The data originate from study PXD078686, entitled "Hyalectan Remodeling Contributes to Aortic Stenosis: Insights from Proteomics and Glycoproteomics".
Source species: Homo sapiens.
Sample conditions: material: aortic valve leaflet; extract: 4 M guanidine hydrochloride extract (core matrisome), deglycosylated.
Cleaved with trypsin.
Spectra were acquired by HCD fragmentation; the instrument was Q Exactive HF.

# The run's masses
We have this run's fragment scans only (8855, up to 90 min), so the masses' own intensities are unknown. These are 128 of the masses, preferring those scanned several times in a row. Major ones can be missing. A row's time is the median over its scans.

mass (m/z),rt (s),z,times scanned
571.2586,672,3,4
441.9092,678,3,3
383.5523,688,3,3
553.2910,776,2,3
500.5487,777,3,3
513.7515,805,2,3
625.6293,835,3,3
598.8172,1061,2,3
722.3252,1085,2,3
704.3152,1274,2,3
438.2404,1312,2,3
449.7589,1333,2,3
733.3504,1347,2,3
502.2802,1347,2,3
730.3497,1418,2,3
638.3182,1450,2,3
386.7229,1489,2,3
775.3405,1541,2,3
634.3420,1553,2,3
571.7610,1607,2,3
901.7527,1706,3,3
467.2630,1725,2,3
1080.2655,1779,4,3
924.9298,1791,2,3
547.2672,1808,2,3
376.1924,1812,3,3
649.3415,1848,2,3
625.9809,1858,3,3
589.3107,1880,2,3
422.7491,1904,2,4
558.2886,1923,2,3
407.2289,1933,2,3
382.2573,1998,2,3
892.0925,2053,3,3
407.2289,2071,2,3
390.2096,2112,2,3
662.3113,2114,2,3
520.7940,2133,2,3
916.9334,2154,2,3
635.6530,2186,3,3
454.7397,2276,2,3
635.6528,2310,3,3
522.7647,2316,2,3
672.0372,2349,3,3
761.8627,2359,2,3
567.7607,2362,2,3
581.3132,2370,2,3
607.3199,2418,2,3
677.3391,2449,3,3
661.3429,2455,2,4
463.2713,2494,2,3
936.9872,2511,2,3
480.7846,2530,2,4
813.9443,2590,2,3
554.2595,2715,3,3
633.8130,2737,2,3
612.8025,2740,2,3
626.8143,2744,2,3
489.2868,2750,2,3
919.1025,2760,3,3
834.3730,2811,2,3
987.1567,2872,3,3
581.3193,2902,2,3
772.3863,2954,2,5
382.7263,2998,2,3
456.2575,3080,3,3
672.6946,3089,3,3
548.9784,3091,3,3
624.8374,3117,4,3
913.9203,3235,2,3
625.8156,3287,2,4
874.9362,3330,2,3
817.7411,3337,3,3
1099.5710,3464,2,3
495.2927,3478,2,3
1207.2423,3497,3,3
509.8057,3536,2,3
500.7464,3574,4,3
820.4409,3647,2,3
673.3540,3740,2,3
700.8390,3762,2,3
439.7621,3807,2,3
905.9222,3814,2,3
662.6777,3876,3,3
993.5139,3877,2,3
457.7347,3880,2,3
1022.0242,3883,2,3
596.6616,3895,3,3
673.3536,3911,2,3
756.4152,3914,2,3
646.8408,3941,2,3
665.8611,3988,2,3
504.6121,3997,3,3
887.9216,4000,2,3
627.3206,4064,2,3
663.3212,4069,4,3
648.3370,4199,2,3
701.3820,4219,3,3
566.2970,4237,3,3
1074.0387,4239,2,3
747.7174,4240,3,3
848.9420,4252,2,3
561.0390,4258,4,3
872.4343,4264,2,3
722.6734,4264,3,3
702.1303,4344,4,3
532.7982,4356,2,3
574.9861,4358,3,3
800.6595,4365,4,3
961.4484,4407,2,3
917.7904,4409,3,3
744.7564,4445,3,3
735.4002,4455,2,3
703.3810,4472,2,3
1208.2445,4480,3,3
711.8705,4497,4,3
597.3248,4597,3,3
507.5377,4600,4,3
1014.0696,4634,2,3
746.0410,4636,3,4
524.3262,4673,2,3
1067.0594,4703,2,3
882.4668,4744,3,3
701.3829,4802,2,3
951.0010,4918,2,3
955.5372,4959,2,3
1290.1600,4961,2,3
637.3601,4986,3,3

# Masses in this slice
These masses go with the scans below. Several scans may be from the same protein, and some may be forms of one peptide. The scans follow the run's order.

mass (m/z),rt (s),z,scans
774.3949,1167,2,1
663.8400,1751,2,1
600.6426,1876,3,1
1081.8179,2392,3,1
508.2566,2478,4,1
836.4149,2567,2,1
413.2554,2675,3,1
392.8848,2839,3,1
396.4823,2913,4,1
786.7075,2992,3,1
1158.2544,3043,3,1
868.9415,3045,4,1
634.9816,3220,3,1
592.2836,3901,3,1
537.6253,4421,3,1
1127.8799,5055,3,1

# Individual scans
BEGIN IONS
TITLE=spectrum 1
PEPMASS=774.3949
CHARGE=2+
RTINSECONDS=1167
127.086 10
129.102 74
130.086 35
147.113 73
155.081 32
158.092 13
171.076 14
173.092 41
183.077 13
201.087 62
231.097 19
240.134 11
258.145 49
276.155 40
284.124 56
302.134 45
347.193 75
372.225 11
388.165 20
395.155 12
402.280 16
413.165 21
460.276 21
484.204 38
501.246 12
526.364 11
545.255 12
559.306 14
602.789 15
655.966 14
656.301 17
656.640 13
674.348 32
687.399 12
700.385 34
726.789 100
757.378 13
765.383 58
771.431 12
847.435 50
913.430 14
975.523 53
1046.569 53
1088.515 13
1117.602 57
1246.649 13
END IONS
Peak identities: 347.193 is y3, 129.102 is y1-H2O, 147.113 is y1, 201.087 is b2, 765.383 is p-H2O^2+, 1117.602 is y10, 284.124 is b3-H2O, 975.523 is y8, 1046.569 is y9, 847.435 is y7, 258.145 is y2-H2O, 302.134 is b3, 173.092 is a2, 276.155 is y2, 484.204 is b5-H2O, 130.086 is y1-NH3, 674.348 is y12^2+, 460.276 is y4, 413.165 is b4-H2O, 388.165 is internal C[Carbamidomethyl]NL, 231.097 is internal TE, 559.306 is y10^2+, 183.077 is b2-H2O, 1088.515 is b10, 1246.649 is y11, 687.399 is y6, 501.246 is internal C[Carbamidomethyl]NLL
Candidate peptides:
- EATEAAKC[Carbamidomethyl]NLLAEK, probability 90%
From: Alpha-2-HS-glycoprotein (AHSG, P02765)

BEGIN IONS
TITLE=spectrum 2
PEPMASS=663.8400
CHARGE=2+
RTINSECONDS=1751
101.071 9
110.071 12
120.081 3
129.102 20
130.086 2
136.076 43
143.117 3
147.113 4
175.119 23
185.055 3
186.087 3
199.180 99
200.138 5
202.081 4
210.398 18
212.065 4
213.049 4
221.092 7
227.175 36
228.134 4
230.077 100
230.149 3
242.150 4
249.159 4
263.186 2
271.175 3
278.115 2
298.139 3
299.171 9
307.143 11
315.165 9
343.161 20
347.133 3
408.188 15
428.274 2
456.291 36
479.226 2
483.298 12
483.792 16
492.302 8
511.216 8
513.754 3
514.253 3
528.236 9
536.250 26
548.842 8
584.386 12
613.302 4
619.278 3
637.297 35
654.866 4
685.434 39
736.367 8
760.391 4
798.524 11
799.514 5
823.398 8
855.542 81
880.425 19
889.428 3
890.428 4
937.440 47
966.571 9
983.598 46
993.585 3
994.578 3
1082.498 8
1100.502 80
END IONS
Peak identities: 199.180 is a2, 1100.502 is y11, 937.440 is y10, 136.076 is Imm-Y, 227.175 is b2, 637.297 is y6, 536.250 is y5, 129.102 is y1-H2O, 880.425 is y9, 408.188 is y3, 307.143 is y2, 736.367 is y7, 823.398 is y8, 1082.498 is y11-H2O, 221.092 is internal YG, 147.113 is y1, 202.081 is internal GGS, 479.226 is y4, 278.115 is internal YGG, 130.086 is y1-NH3
Candidate peptides:
- IIYGGSVTGATC[Carbamidomethyl]K, probability 99%
From: Triosephosphate isomerase (TPI1, P60174)

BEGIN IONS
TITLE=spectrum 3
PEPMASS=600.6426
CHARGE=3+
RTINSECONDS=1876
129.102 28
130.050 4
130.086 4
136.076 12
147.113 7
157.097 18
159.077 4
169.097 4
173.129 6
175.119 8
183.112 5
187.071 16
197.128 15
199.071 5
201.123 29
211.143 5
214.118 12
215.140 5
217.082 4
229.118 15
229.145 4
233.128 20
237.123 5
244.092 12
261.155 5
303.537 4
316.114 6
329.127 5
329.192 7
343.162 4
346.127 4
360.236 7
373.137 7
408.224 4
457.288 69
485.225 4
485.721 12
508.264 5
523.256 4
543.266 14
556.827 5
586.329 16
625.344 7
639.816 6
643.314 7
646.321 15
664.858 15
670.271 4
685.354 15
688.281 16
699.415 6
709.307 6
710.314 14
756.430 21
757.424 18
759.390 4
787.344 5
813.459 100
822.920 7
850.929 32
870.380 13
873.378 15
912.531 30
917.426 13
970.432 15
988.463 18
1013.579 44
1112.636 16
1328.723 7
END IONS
Peak identities: 813.459 is y8, 457.288 is y4, 1013.579 is y10, 850.929 is y17^2+, 912.531 is y9, 201.123 is internal VT, 129.102 is a2, 756.430 is y7, 157.097 is b2, 688.281 is b7, 187.071 is internal GE, 1112.636 is y11, 586.329 is y5, 229.118 is internal EV, 664.858 is y13^2+, 870.380 is b9-H2O, 214.118 is b3, 244.092 is internal GGE, 373.137 is internal GGEE, 360.236 is y3, 1328.723 is y13, 147.113 is y1, 173.129 is internal VT-CO, 699.415 is y6, 316.114 is internal GEE, 787.344 is b8, 183.112 is internal VT-H2O, 199.071 is internal ES-H2O, 556.827 is y11^2+, 670.271 is b7-H2O, 343.162 is b4, 217.082 is internal ES, 130.086 is y1-NH3, 346.127 is internal EES, 159.077 is internal GE-CO, 229.145 is y4^2+
Candidate peptides:
- VGGEESEVTVGGLEPGRK, probability 99%
From: Tenascin-X (TNXB, P22105)

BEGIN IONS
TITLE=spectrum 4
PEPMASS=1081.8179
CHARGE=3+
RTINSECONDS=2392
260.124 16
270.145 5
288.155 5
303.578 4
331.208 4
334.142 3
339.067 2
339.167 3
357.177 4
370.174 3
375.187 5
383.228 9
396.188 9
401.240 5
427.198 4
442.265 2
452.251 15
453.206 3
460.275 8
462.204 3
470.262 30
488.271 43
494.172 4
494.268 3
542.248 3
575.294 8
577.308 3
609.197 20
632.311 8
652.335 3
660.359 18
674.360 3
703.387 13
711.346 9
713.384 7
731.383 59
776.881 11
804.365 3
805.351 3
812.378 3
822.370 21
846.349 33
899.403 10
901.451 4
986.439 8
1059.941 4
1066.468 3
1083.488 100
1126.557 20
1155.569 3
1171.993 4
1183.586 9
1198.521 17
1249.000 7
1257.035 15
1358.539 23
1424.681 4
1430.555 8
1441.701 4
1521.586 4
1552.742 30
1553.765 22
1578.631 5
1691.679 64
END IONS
Peak identities: 1083.488 is y10, 1691.679 is y15, 731.383 is b8, 846.349 is y15^2+, 1552.742 is b17, 1358.539 is y12, 1126.557 is b12, 609.197 is internal P[Oxidation]GYC[Carbamidomethyl]D, 1198.521 is y11, 1257.035 is y24^2+, 703.387 is a8, 776.881 is b17^2+, 899.403 is y8, 383.228 is internal LGVP[Oxidation], 396.188 is internal P[Oxidation]GPQ, 1183.586 is b13, 575.294 is b6, 632.311 is b7, 986.439 is y9, 713.384 is b8-H2O, 270.145 is internal GVP[Oxidation], 1578.631 is y14, 288.155 is b6^2+, 331.208 is y3, 494.172 is internal P[Oxidation]GYC[Carbamidomethyl], 901.451 is b10, 1521.586 is y13, 1424.681 is b16, 1171.993 is y22^2+, 494.268 is y4, 334.142 is internal P[Oxidation]GY, 542.248 is y10^2+, 652.335 is y6, 812.378 is y7, 453.206 is internal P[Oxidation]GPQG, 1066.468 is y10-NH3, 462.204 is b5, 577.308 is internal P[Oxidation]GHLGV, 370.174 is internal QGPS
Candidate peptides:
- GPP[Oxidation]GHLGVP[Oxidation]GPQGPSGQP[Oxidation]GYC[Carbamidomethyl]DPSSC[Carbamidomethyl]SAYGVR, probability 70%
From: Collagen alpha-1(XIV) chain (COL14A1, Q05707), if the peptide is right

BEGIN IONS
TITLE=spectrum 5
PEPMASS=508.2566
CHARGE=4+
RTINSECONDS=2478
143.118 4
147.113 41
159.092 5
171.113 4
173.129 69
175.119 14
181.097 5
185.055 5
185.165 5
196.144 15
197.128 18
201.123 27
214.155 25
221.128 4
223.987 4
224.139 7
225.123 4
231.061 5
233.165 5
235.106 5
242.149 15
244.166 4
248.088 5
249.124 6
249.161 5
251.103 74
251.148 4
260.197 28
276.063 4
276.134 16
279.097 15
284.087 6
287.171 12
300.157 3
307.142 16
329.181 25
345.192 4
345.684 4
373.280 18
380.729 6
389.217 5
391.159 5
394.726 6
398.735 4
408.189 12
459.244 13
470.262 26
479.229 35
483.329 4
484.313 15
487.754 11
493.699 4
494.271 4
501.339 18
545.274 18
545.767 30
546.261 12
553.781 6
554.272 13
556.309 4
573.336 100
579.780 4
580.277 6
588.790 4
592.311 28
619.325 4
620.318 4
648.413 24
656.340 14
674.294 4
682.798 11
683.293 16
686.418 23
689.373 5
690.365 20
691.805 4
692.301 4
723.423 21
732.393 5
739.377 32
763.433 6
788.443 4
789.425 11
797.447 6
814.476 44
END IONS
Peak identities: 147.113 is y1, 545.767 is b10-NH3^2+, 260.197 is y2, 214.155 is a2, 648.413 is y5, 690.365 is b6-NH3, 373.280 is y3, 501.339 is y4, 545.274 is b10-H2O^2+, 683.293 is b12-NH3^2+, 484.313 is y4-NH3, 242.149 is b2, 459.244 is b8-H2O^2+, 554.272 is b10^2+, 487.754 is b9-H2O^2+, 682.798 is b12-H2O^2+, 789.425 is b7-NH3, 224.139 is b2-H2O, 394.726 is b7-H2O^2+, 763.433 is y6, 391.159 is internal DFQ, 689.373 is b6-H2O, 389.217 is internal FQL, 692.301 is b12^2+ isotope, 225.123 is b2-NH3, 691.805 is b12^2+, 345.684 is b6-NH3^2+, 788.443 is b7-H2O, 619.325 is b5-NH3, 483.329 is y4-H2O, 345.192 is b6-H2O^2+, 300.157 is internal AVE
Candidate peptides:
- QLKEHAVEGDC[Carbamidomethyl]DFQLLK, probability 99%
From: Alpha-2-HS-glycoprotein (AHSG, P02765)
Probable second peptide in the scan: DYFIATC[Carbamidomethyl]K (2+), giving 279.097 is b2, 307.142 is y2, 408.189 is y3, 479.229 is y4, 592.311 is y5, 739.377 is y6

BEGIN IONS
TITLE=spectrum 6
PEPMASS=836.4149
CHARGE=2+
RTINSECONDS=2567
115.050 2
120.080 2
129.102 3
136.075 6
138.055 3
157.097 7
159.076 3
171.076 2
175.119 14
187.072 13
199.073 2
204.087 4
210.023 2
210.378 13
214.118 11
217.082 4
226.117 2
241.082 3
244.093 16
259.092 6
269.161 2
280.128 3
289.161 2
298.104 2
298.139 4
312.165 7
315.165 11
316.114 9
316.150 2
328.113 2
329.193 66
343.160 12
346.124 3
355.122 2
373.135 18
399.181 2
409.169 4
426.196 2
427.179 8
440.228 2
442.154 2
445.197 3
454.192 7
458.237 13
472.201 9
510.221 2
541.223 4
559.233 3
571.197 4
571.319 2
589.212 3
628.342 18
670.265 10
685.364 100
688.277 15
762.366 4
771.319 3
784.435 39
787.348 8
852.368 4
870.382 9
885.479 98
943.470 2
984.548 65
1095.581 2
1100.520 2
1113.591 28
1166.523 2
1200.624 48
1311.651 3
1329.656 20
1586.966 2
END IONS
Relative to scan 3, this peptide measures about 128.09 Da lighter. Recurring here: that scan's b2, b3, b4, b7 and b8. Moved by the same mass: scan 3's y4 to 329.193 (y3 here), y5 to 458.237 (y4 here), y6 to 571.319 (y5 here), y7 to 628.342 (y6 here), y8 to 685.364 (y7 here).
Peak identities: 685.364 is y7, 885.479 is y9, 329.193 is y3, 984.548 is y10, 1200.624 is y12, 784.435 is y8, 1113.591 is y11, 1329.656 is y13, 373.135 is internal GGEE, 628.342 is y6, 244.093 is internal GGE, 688.277 is b7, 175.119 is y1, 458.237 is y4, 187.072 is internal GE, 343.160 is b4, 315.165 is a4, 214.118 is b3, 670.265 is b7-H2O, 316.114 is internal GEE, 472.201 is b5, 870.382 is b9-H2O, 787.348 is b8, 157.097 is b2, 454.192 is b5-H2O, 312.165 is y3-NH3, 259.092 is internal EE, 217.082 is internal ES, 541.223 is b6-H2O, 298.139 is internal SEV-H2O, 559.233 is b6, 1311.651 is y13-H2O, 159.076 is internal GE-CO, 129.102 is a2, 346.124 is internal EES, 241.082 is internal EE-H2O, 316.150 is internal SEV, 440.228 is y4-H2O, 328.113 is internal EES-H2O, 1095.581 is y11-H2O, 115.050 is internal GG, 571.319 is y5, 199.073 is internal ES-H2O, 298.104 is internal GEE-H2O
Candidate peptides:
- VGGEESEVTVGGLEPGR, probability 99%
From: Tenascin-X (TNXB, P22105)

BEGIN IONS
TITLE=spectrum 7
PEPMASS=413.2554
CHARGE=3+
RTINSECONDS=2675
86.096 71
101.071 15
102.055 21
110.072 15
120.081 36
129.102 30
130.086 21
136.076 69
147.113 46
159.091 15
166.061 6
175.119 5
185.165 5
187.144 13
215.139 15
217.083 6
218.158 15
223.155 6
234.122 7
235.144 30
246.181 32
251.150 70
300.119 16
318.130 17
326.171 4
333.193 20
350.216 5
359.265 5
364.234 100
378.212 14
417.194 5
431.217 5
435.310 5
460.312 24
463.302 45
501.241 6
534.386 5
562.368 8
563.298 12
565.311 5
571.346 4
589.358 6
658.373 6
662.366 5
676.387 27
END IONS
Peak identities: 364.234 is b3, 86.096 is Imm-L/I, 251.150 is b2, 147.113 is y1, 463.302 is b4, 246.181 is y2, 129.102 is y1-H2O, 676.387 is y6, 460.312 is y4, 130.086 is y1-NH3, 102.055 is Imm-E, 318.130 is internal SET, 300.119 is internal SET-H2O, 215.139 is internal TL, 110.072 is Imm-H, 187.144 is internal TL-CO, 562.368 is b5, 223.155 is a2, 589.358 is y5, 217.083 is internal SE, 658.373 is y6-H2O, 359.265 is y3, 350.216 is internal HIV, 435.310 is a4, 571.346 is y5-H2O
Candidate peptides:
- LHIVVSETLVK, probability 99%
From: Collagen alpha-1(XIV) chain (COL14A1, Q05707)

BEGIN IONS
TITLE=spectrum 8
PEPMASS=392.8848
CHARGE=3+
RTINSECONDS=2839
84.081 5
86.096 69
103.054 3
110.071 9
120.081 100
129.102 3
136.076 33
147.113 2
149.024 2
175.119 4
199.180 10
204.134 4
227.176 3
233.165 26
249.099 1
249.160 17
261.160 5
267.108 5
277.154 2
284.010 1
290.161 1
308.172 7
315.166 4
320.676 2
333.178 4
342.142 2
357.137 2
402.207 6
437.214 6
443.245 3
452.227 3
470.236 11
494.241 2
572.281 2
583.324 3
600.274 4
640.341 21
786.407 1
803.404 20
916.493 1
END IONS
Peak identities: 120.081 is Imm-F, 86.096 is Imm-L/I, 136.076 is Imm-Y, 233.165 is a2, 640.341 is y6, 803.404 is y7, 249.160 is internal LY-CO, 470.236 is y4, 199.180 is internal LL-CO, 110.071 is Imm-H, 308.172 is internal GLH, 437.214 is internal GLHE, 402.207 is y7^2+, 267.108 is internal HE, 261.160 is b2, 84.081 is Imm-K-NH3, 315.166 is y3-H2O, 204.134 is y2, 333.178 is y3, 583.324 is y5, 227.176 is internal LL, 129.102 is y1-H2O, 452.227 is y4-H2O, 320.676 is y6^2+, 147.113 is y1, 277.154 is internal LY, 249.099 is internal HE-H2O, 916.493 is y8
Candidate peptides:
- FLLYGLHEGK, probability 99%
From: Tenascin-X (TNXB, P22105) (or a close relative)

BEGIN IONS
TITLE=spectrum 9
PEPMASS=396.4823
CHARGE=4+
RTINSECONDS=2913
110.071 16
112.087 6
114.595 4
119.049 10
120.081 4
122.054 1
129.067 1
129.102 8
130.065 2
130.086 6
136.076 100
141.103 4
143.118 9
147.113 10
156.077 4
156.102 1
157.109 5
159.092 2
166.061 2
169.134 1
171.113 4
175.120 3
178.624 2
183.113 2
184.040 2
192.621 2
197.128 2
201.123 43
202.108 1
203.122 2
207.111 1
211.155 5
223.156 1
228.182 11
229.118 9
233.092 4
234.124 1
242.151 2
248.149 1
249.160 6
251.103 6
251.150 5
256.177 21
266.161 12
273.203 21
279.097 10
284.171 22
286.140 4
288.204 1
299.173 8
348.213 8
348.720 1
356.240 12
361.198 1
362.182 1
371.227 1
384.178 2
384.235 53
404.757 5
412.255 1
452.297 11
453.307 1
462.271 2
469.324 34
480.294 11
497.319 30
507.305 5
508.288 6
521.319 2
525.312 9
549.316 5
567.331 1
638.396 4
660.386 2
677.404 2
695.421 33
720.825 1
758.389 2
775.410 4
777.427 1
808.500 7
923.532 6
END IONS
Peak identities: 136.076 is Imm-Y, 384.235 is b3, 201.123 is internal DL-CO, 469.324 is a4, 695.421 is y6, 497.319 is b4, 284.171 is y2, 256.177 is b2, 110.071 is Imm-H, 356.240 is a3, 266.161 is y2-H2O, 480.294 is b4-NH3, 228.182 is a2, 147.113 is y1, 279.097 is internal YD, 143.118 is internal LG-CO, 229.118 is internal DL, 525.312 is y4, 129.102 is y1-H2O, 299.173 is internal GLQ, 348.213 is y6^2+, 808.500 is y7, 251.103 is internal YD-CO, 508.288 is y4-NH3, 249.160 is b4^2+, 130.086 is y1-NH3, 112.087 is Imm-R-NH3, 923.532 is y8, 404.757 is y7^2+, 251.150 is internal IH, 507.305 is y4-H2O, 120.081 is b2-NH3^2+, 171.113 is internal LG, 638.396 is y5, 286.140 is internal DLG, 775.410 is b6, 462.271 is y8^2+, 242.151 is internal QL, 758.389 is b6-NH3, 192.621 is b3^2+, 660.386 is b5, 412.255 is internal LGLQ, 223.156 is internal IH-CO
Candidate peptides:
- RVQLYDLGLQIHK, probability 99%
From: Lipopolysaccharide-binding protein (LBP, P18428)

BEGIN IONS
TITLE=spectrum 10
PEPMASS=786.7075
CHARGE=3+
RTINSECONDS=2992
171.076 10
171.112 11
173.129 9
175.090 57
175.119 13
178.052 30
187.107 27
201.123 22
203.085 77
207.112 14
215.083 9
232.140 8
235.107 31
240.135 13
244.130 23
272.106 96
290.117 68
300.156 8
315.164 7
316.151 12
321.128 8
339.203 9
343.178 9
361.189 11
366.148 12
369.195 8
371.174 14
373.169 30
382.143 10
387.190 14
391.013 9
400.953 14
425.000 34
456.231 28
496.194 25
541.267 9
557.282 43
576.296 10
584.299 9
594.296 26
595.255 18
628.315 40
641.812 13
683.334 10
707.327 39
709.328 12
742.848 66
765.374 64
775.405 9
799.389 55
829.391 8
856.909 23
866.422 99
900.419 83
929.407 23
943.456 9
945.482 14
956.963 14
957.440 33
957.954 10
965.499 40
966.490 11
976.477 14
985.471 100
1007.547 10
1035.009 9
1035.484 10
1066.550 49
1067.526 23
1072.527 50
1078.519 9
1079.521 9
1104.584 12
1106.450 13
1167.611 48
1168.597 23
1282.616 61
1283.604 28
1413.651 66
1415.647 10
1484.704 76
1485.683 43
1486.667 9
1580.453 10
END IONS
Peak identities: 985.471 is y19^2+, 866.422 is y8, 272.106 is b3-H2O, 900.419 is y17^2+, 203.085 is b2, 1484.704 is y14, 290.117 is b3, 742.848 is y14^2+, 1413.651 is y13, 765.374 is y7, 1282.616 is y12, 175.090 is a2, 799.389 is y15^2+, 1066.550 is y10, 557.282 is y5, 965.499 is y9, 628.315 is y6, 707.327 is y13^2+, 373.169 is internal GLSD, 456.231 is y4, 187.107 is internal SV, 856.909 is y16^2+, 244.130 is internal SVG, 201.123 is internal LS, 956.963 is y18^2+, 387.190 is internal SDIA, 976.477 is y19-H2O^2+, 371.174 is b4-H2O, 175.119 is y1, 641.812 is y12^2+, 316.151 is internal LSD, 171.112 is internal GL, 584.299 is y11^2+, 173.129 is internal LS-CO, 1035.009 is y20^2+, 1078.519 is y21^2+, 232.140 is y2, 300.156 is internal DIA, 369.195 is y3, 315.164 is internal ASVG
Candidate peptides:
- MASVGLSDIAMDTTVTHATSHGR, probability 99%
From: Basement membrane-specific heparan sulfate proteoglycan core protein (HSPG2, P98160)

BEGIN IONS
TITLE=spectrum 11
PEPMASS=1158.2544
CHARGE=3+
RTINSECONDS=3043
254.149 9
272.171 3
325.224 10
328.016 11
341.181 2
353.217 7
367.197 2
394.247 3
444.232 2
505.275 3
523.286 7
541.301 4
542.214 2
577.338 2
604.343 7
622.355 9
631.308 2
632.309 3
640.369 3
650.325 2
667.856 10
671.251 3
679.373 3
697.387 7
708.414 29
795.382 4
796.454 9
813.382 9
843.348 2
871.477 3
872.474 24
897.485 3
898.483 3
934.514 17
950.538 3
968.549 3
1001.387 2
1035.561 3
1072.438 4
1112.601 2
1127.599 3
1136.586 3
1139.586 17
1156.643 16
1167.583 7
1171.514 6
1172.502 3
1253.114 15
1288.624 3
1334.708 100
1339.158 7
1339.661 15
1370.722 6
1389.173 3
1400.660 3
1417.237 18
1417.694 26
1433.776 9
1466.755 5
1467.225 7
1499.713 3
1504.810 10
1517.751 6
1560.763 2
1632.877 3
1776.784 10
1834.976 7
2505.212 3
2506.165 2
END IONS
Peak identities: 1334.708 is y12, 708.414 is y6, 934.514 is y8, 1253.114 is y23^2+, 1339.661 is y25^2+ isotope, 667.856 is y12^2+, 1504.810 is y14, 325.224 is a4, 1433.776 is y13, 254.149 is b3, 796.454 is b9, 622.355 is b7-H2O, 1339.158 is y25^2+, 1834.976 is y17, 353.217 is b4, 697.387 is b8, 523.286 is b6-H2O, 1466.755 is y28^2+, 541.301 is b6, 1035.561 is y9, 1632.877 is y15, 1136.586 is y10, 950.538 is b11-H2O, 640.369 is b7, 671.251 is internal PEDEAE, 968.549 is b11, 272.171 is y2, 679.373 is b8-H2O, 1288.624 is y24^2+, 2505.212 is y23, 1560.763 is y30^2+, 542.214 is internal PEDEA, 341.181 is internal GPVS
Candidate peptides:
- VGPVSTVGVTAPEDEAETTQAVPTTTPEPPNKPR, probability 99%
From: Tenascin-X (TNXB, P22105)

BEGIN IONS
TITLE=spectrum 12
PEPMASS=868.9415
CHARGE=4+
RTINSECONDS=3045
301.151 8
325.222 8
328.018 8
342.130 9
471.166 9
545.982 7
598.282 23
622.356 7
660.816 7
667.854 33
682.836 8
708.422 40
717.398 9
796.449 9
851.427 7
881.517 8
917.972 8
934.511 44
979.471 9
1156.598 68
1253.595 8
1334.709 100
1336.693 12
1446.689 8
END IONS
The same neutral mass as scan 11, in a different charge state and at about the same time. Shared peaks include that scan's b9, y6, y8, y12 and y12^2+.
Peak identities: 1334.709 is y12, 934.511 is y8, 708.422 is y6, 667.854 is y12^2+, 342.130 is internal PED, 717.398 is y13^2+, 796.449 is b9, 917.972 is y17^2+, 301.151 is internal TQA, 622.356 is b7-H2O
Candidate peptides:
- VGPVSTVGVTAPEDEAETTQAVPTTTPEPPNKPR, probability 60%
From: Tenascin-X (TNXB, P22105), if the peptide is right

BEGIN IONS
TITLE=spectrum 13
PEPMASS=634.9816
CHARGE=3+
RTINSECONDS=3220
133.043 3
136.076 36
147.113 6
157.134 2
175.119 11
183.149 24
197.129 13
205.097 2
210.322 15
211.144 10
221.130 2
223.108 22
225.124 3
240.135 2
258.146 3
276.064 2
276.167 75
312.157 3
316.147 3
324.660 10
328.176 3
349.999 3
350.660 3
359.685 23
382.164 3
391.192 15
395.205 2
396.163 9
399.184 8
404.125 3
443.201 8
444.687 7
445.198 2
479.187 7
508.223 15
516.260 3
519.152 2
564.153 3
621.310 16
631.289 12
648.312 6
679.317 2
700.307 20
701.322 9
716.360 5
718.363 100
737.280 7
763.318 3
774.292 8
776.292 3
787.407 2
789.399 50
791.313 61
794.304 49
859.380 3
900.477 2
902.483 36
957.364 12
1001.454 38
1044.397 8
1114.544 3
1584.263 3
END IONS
Peak identities: 276.167 is y2, 791.313 is b6, 1001.454 is b8, 391.192 is y3, 631.289 is b5, 175.119 is y1, 211.144 is b2-NH3, 396.163 is b6^2+, 774.292 is b6-NH3, 444.687 is b7^2+, 716.360 is y6, 133.043 is Imm-C(cam), 316.147 is b5^2+, 404.125 is internal C[Carbamidomethyl]QD, 763.318 is a6, 564.153 is internal C[Carbamidomethyl]QDC[Carbamidomethyl], 1114.544 is b9, 516.260 is b4, 787.407 is y7, 900.477 is y8
Candidate peptides:
- KVC[Carbamidomethyl]QDC[Carbamidomethyl]PLLAPLN[Deamidated]DTR selected as M+2, probability 90%
From: Alpha-2-HS-glycoprotein (AHSG, P02765)

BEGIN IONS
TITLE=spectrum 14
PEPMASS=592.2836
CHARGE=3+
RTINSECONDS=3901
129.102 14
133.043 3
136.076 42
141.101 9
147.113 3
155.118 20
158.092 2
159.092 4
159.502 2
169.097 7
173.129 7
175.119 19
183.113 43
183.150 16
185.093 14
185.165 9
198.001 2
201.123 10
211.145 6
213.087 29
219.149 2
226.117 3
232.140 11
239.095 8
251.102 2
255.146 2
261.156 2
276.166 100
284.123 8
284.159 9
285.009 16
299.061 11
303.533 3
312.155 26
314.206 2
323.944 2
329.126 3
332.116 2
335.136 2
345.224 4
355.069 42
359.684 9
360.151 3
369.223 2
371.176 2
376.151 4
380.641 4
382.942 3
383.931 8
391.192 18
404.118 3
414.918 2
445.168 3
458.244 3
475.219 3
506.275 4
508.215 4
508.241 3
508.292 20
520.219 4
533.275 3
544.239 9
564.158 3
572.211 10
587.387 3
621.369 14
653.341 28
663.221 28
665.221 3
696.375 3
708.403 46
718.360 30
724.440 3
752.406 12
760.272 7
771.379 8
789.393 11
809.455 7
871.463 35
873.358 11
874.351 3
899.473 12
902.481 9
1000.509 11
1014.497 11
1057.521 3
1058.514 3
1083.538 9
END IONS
Peak identities: 276.166 is y2, 663.221 is b5, 175.119 is y1, 391.192 is y3, 873.358 is b7, 760.272 is b6, 133.043 is Imm-C(cam), 158.092 is y1-NH3
Candidate peptides:
- VC[Carbamidomethyl]QDC[Carbamidomethyl]PLLAPLN[Deamidated]DTR selected as M+2, probability 35%
From: Alpha-2-HS-glycoprotein (AHSG, P02765), if the peptide is right

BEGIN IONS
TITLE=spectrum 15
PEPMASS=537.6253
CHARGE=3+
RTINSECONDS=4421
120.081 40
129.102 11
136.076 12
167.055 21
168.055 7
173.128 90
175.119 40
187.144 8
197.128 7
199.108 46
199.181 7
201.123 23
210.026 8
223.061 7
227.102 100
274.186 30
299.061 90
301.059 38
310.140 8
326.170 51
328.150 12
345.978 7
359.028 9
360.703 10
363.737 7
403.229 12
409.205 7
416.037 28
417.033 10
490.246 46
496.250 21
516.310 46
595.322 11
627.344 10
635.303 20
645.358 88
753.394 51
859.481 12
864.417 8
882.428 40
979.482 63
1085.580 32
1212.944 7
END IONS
Peak identities: 173.128 is a2, 645.358 is y5, 326.170 is internal PEV, 516.310 is y4, 175.119 is y1, 1085.580 is y9, 274.186 is y2, 201.123 is b2, 403.229 is y3, 859.481 is y7, 328.150 is internal PET, 627.344 is y5-H2O, 310.140 is internal PET-H2O, 409.205 is b4-H2O
Candidate peptides:
- SLPEVPETIELEVR, probability 99%
From: Basement membrane-specific heparan sulfate proteoglycan core protein (HSPG2, P98160)

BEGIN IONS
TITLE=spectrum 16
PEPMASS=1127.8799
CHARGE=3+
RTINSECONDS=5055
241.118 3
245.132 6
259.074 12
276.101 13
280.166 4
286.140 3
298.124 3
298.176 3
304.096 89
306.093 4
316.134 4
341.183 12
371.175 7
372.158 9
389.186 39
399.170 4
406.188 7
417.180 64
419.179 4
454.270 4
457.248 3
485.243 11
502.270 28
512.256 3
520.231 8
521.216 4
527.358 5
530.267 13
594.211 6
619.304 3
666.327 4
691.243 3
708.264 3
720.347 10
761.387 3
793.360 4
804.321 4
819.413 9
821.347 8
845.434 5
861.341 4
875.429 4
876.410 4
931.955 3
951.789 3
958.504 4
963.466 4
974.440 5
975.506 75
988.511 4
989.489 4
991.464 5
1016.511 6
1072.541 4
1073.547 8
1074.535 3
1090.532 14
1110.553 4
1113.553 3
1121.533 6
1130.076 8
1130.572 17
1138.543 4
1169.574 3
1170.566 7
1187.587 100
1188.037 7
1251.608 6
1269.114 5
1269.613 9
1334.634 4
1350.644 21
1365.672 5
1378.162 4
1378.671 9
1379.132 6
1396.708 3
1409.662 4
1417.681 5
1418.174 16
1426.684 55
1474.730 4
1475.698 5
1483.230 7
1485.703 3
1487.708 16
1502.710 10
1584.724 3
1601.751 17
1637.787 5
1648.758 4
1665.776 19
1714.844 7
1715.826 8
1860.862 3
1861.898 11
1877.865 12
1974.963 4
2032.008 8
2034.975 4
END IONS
Peak identities: nothing assigned
Candidate peptides: no reliable match

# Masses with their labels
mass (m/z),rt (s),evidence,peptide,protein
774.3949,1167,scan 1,EATEAAKC[Carbamidomethyl]NLLAEK,AHSG
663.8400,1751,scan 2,IIYGGSVTGATC[Carbamidomethyl]K,TPI1
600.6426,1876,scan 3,VGGEESEVTVGGLEPGRK,TNXB
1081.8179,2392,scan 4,GPP[Oxidation]GHLGVP[Oxidation]GPQGPSGQP[Oxidation]GYC[Carbamidomethyl]DPSSC[Carbamidomethyl]SAYGVR (uncertain),"COL14A1, if the peptide is right"
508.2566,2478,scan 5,QLKEHAVEGDC[Carbamidomethyl]DFQLLK,AHSG
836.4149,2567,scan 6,VGGEESEVTVGGLEPGR,TNXB
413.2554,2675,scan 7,LHIVVSETLVK,COL14A1
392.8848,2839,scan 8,FLLYGLHEGK,TNXB (or a close relative)
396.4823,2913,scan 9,RVQLYDLGLQIHK,LBP
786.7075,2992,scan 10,MASVGLSDIAMDTTVTHATSHGR,HSPG2
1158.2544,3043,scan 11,VGPVSTVGVTAPEDEAETTQAVPTTTPEPPNKPR,TNXB
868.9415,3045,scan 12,VGPVSTVGVTAPEDEAETTQAVPTTTPEPPNKPR (uncertain),"TNXB, if the peptide is right"
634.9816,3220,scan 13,KVC[Carbamidomethyl]QDC[Carbamidomethyl]PLLAPLN[Deamidated]DTR selected as M+2,AHSG
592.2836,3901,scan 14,VC[Carbamidomethyl]QDC[Carbamidomethyl]PLLAPLN[Deamidated]DTR selected as M+2 (only a guess),"AHSG, if the peptide is right"
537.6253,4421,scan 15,SLPEVPETIELEVR,HSPG2
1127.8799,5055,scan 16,unlabelled,-

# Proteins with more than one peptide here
- Scans 1, 5 and 13: 3 peptides of Alpha-2-HS-glycoprotein (AHSG, P02765). These scans cover residues 104-120, 144-159 and 212-225 of its 367 residues. Scan 14 may belong here too.
- Scans 3, 6, 8 and 11: 4 peptides of Tenascin-X (TNXB, P22105). These scans cover residues 2141-2158, 2813-2846 and 3622-3631 of its 4244 residues. 1 of the peptides could also come from a close relative. Scan 12 may belong here too.
- Scans 10 and 15: 2 peptides of Basement membrane-specific heparan sulfate proteoglycan core protein (HSPG2, P98160). These scans cover residues 702-724 and 4222-4235 of its 4391 residues.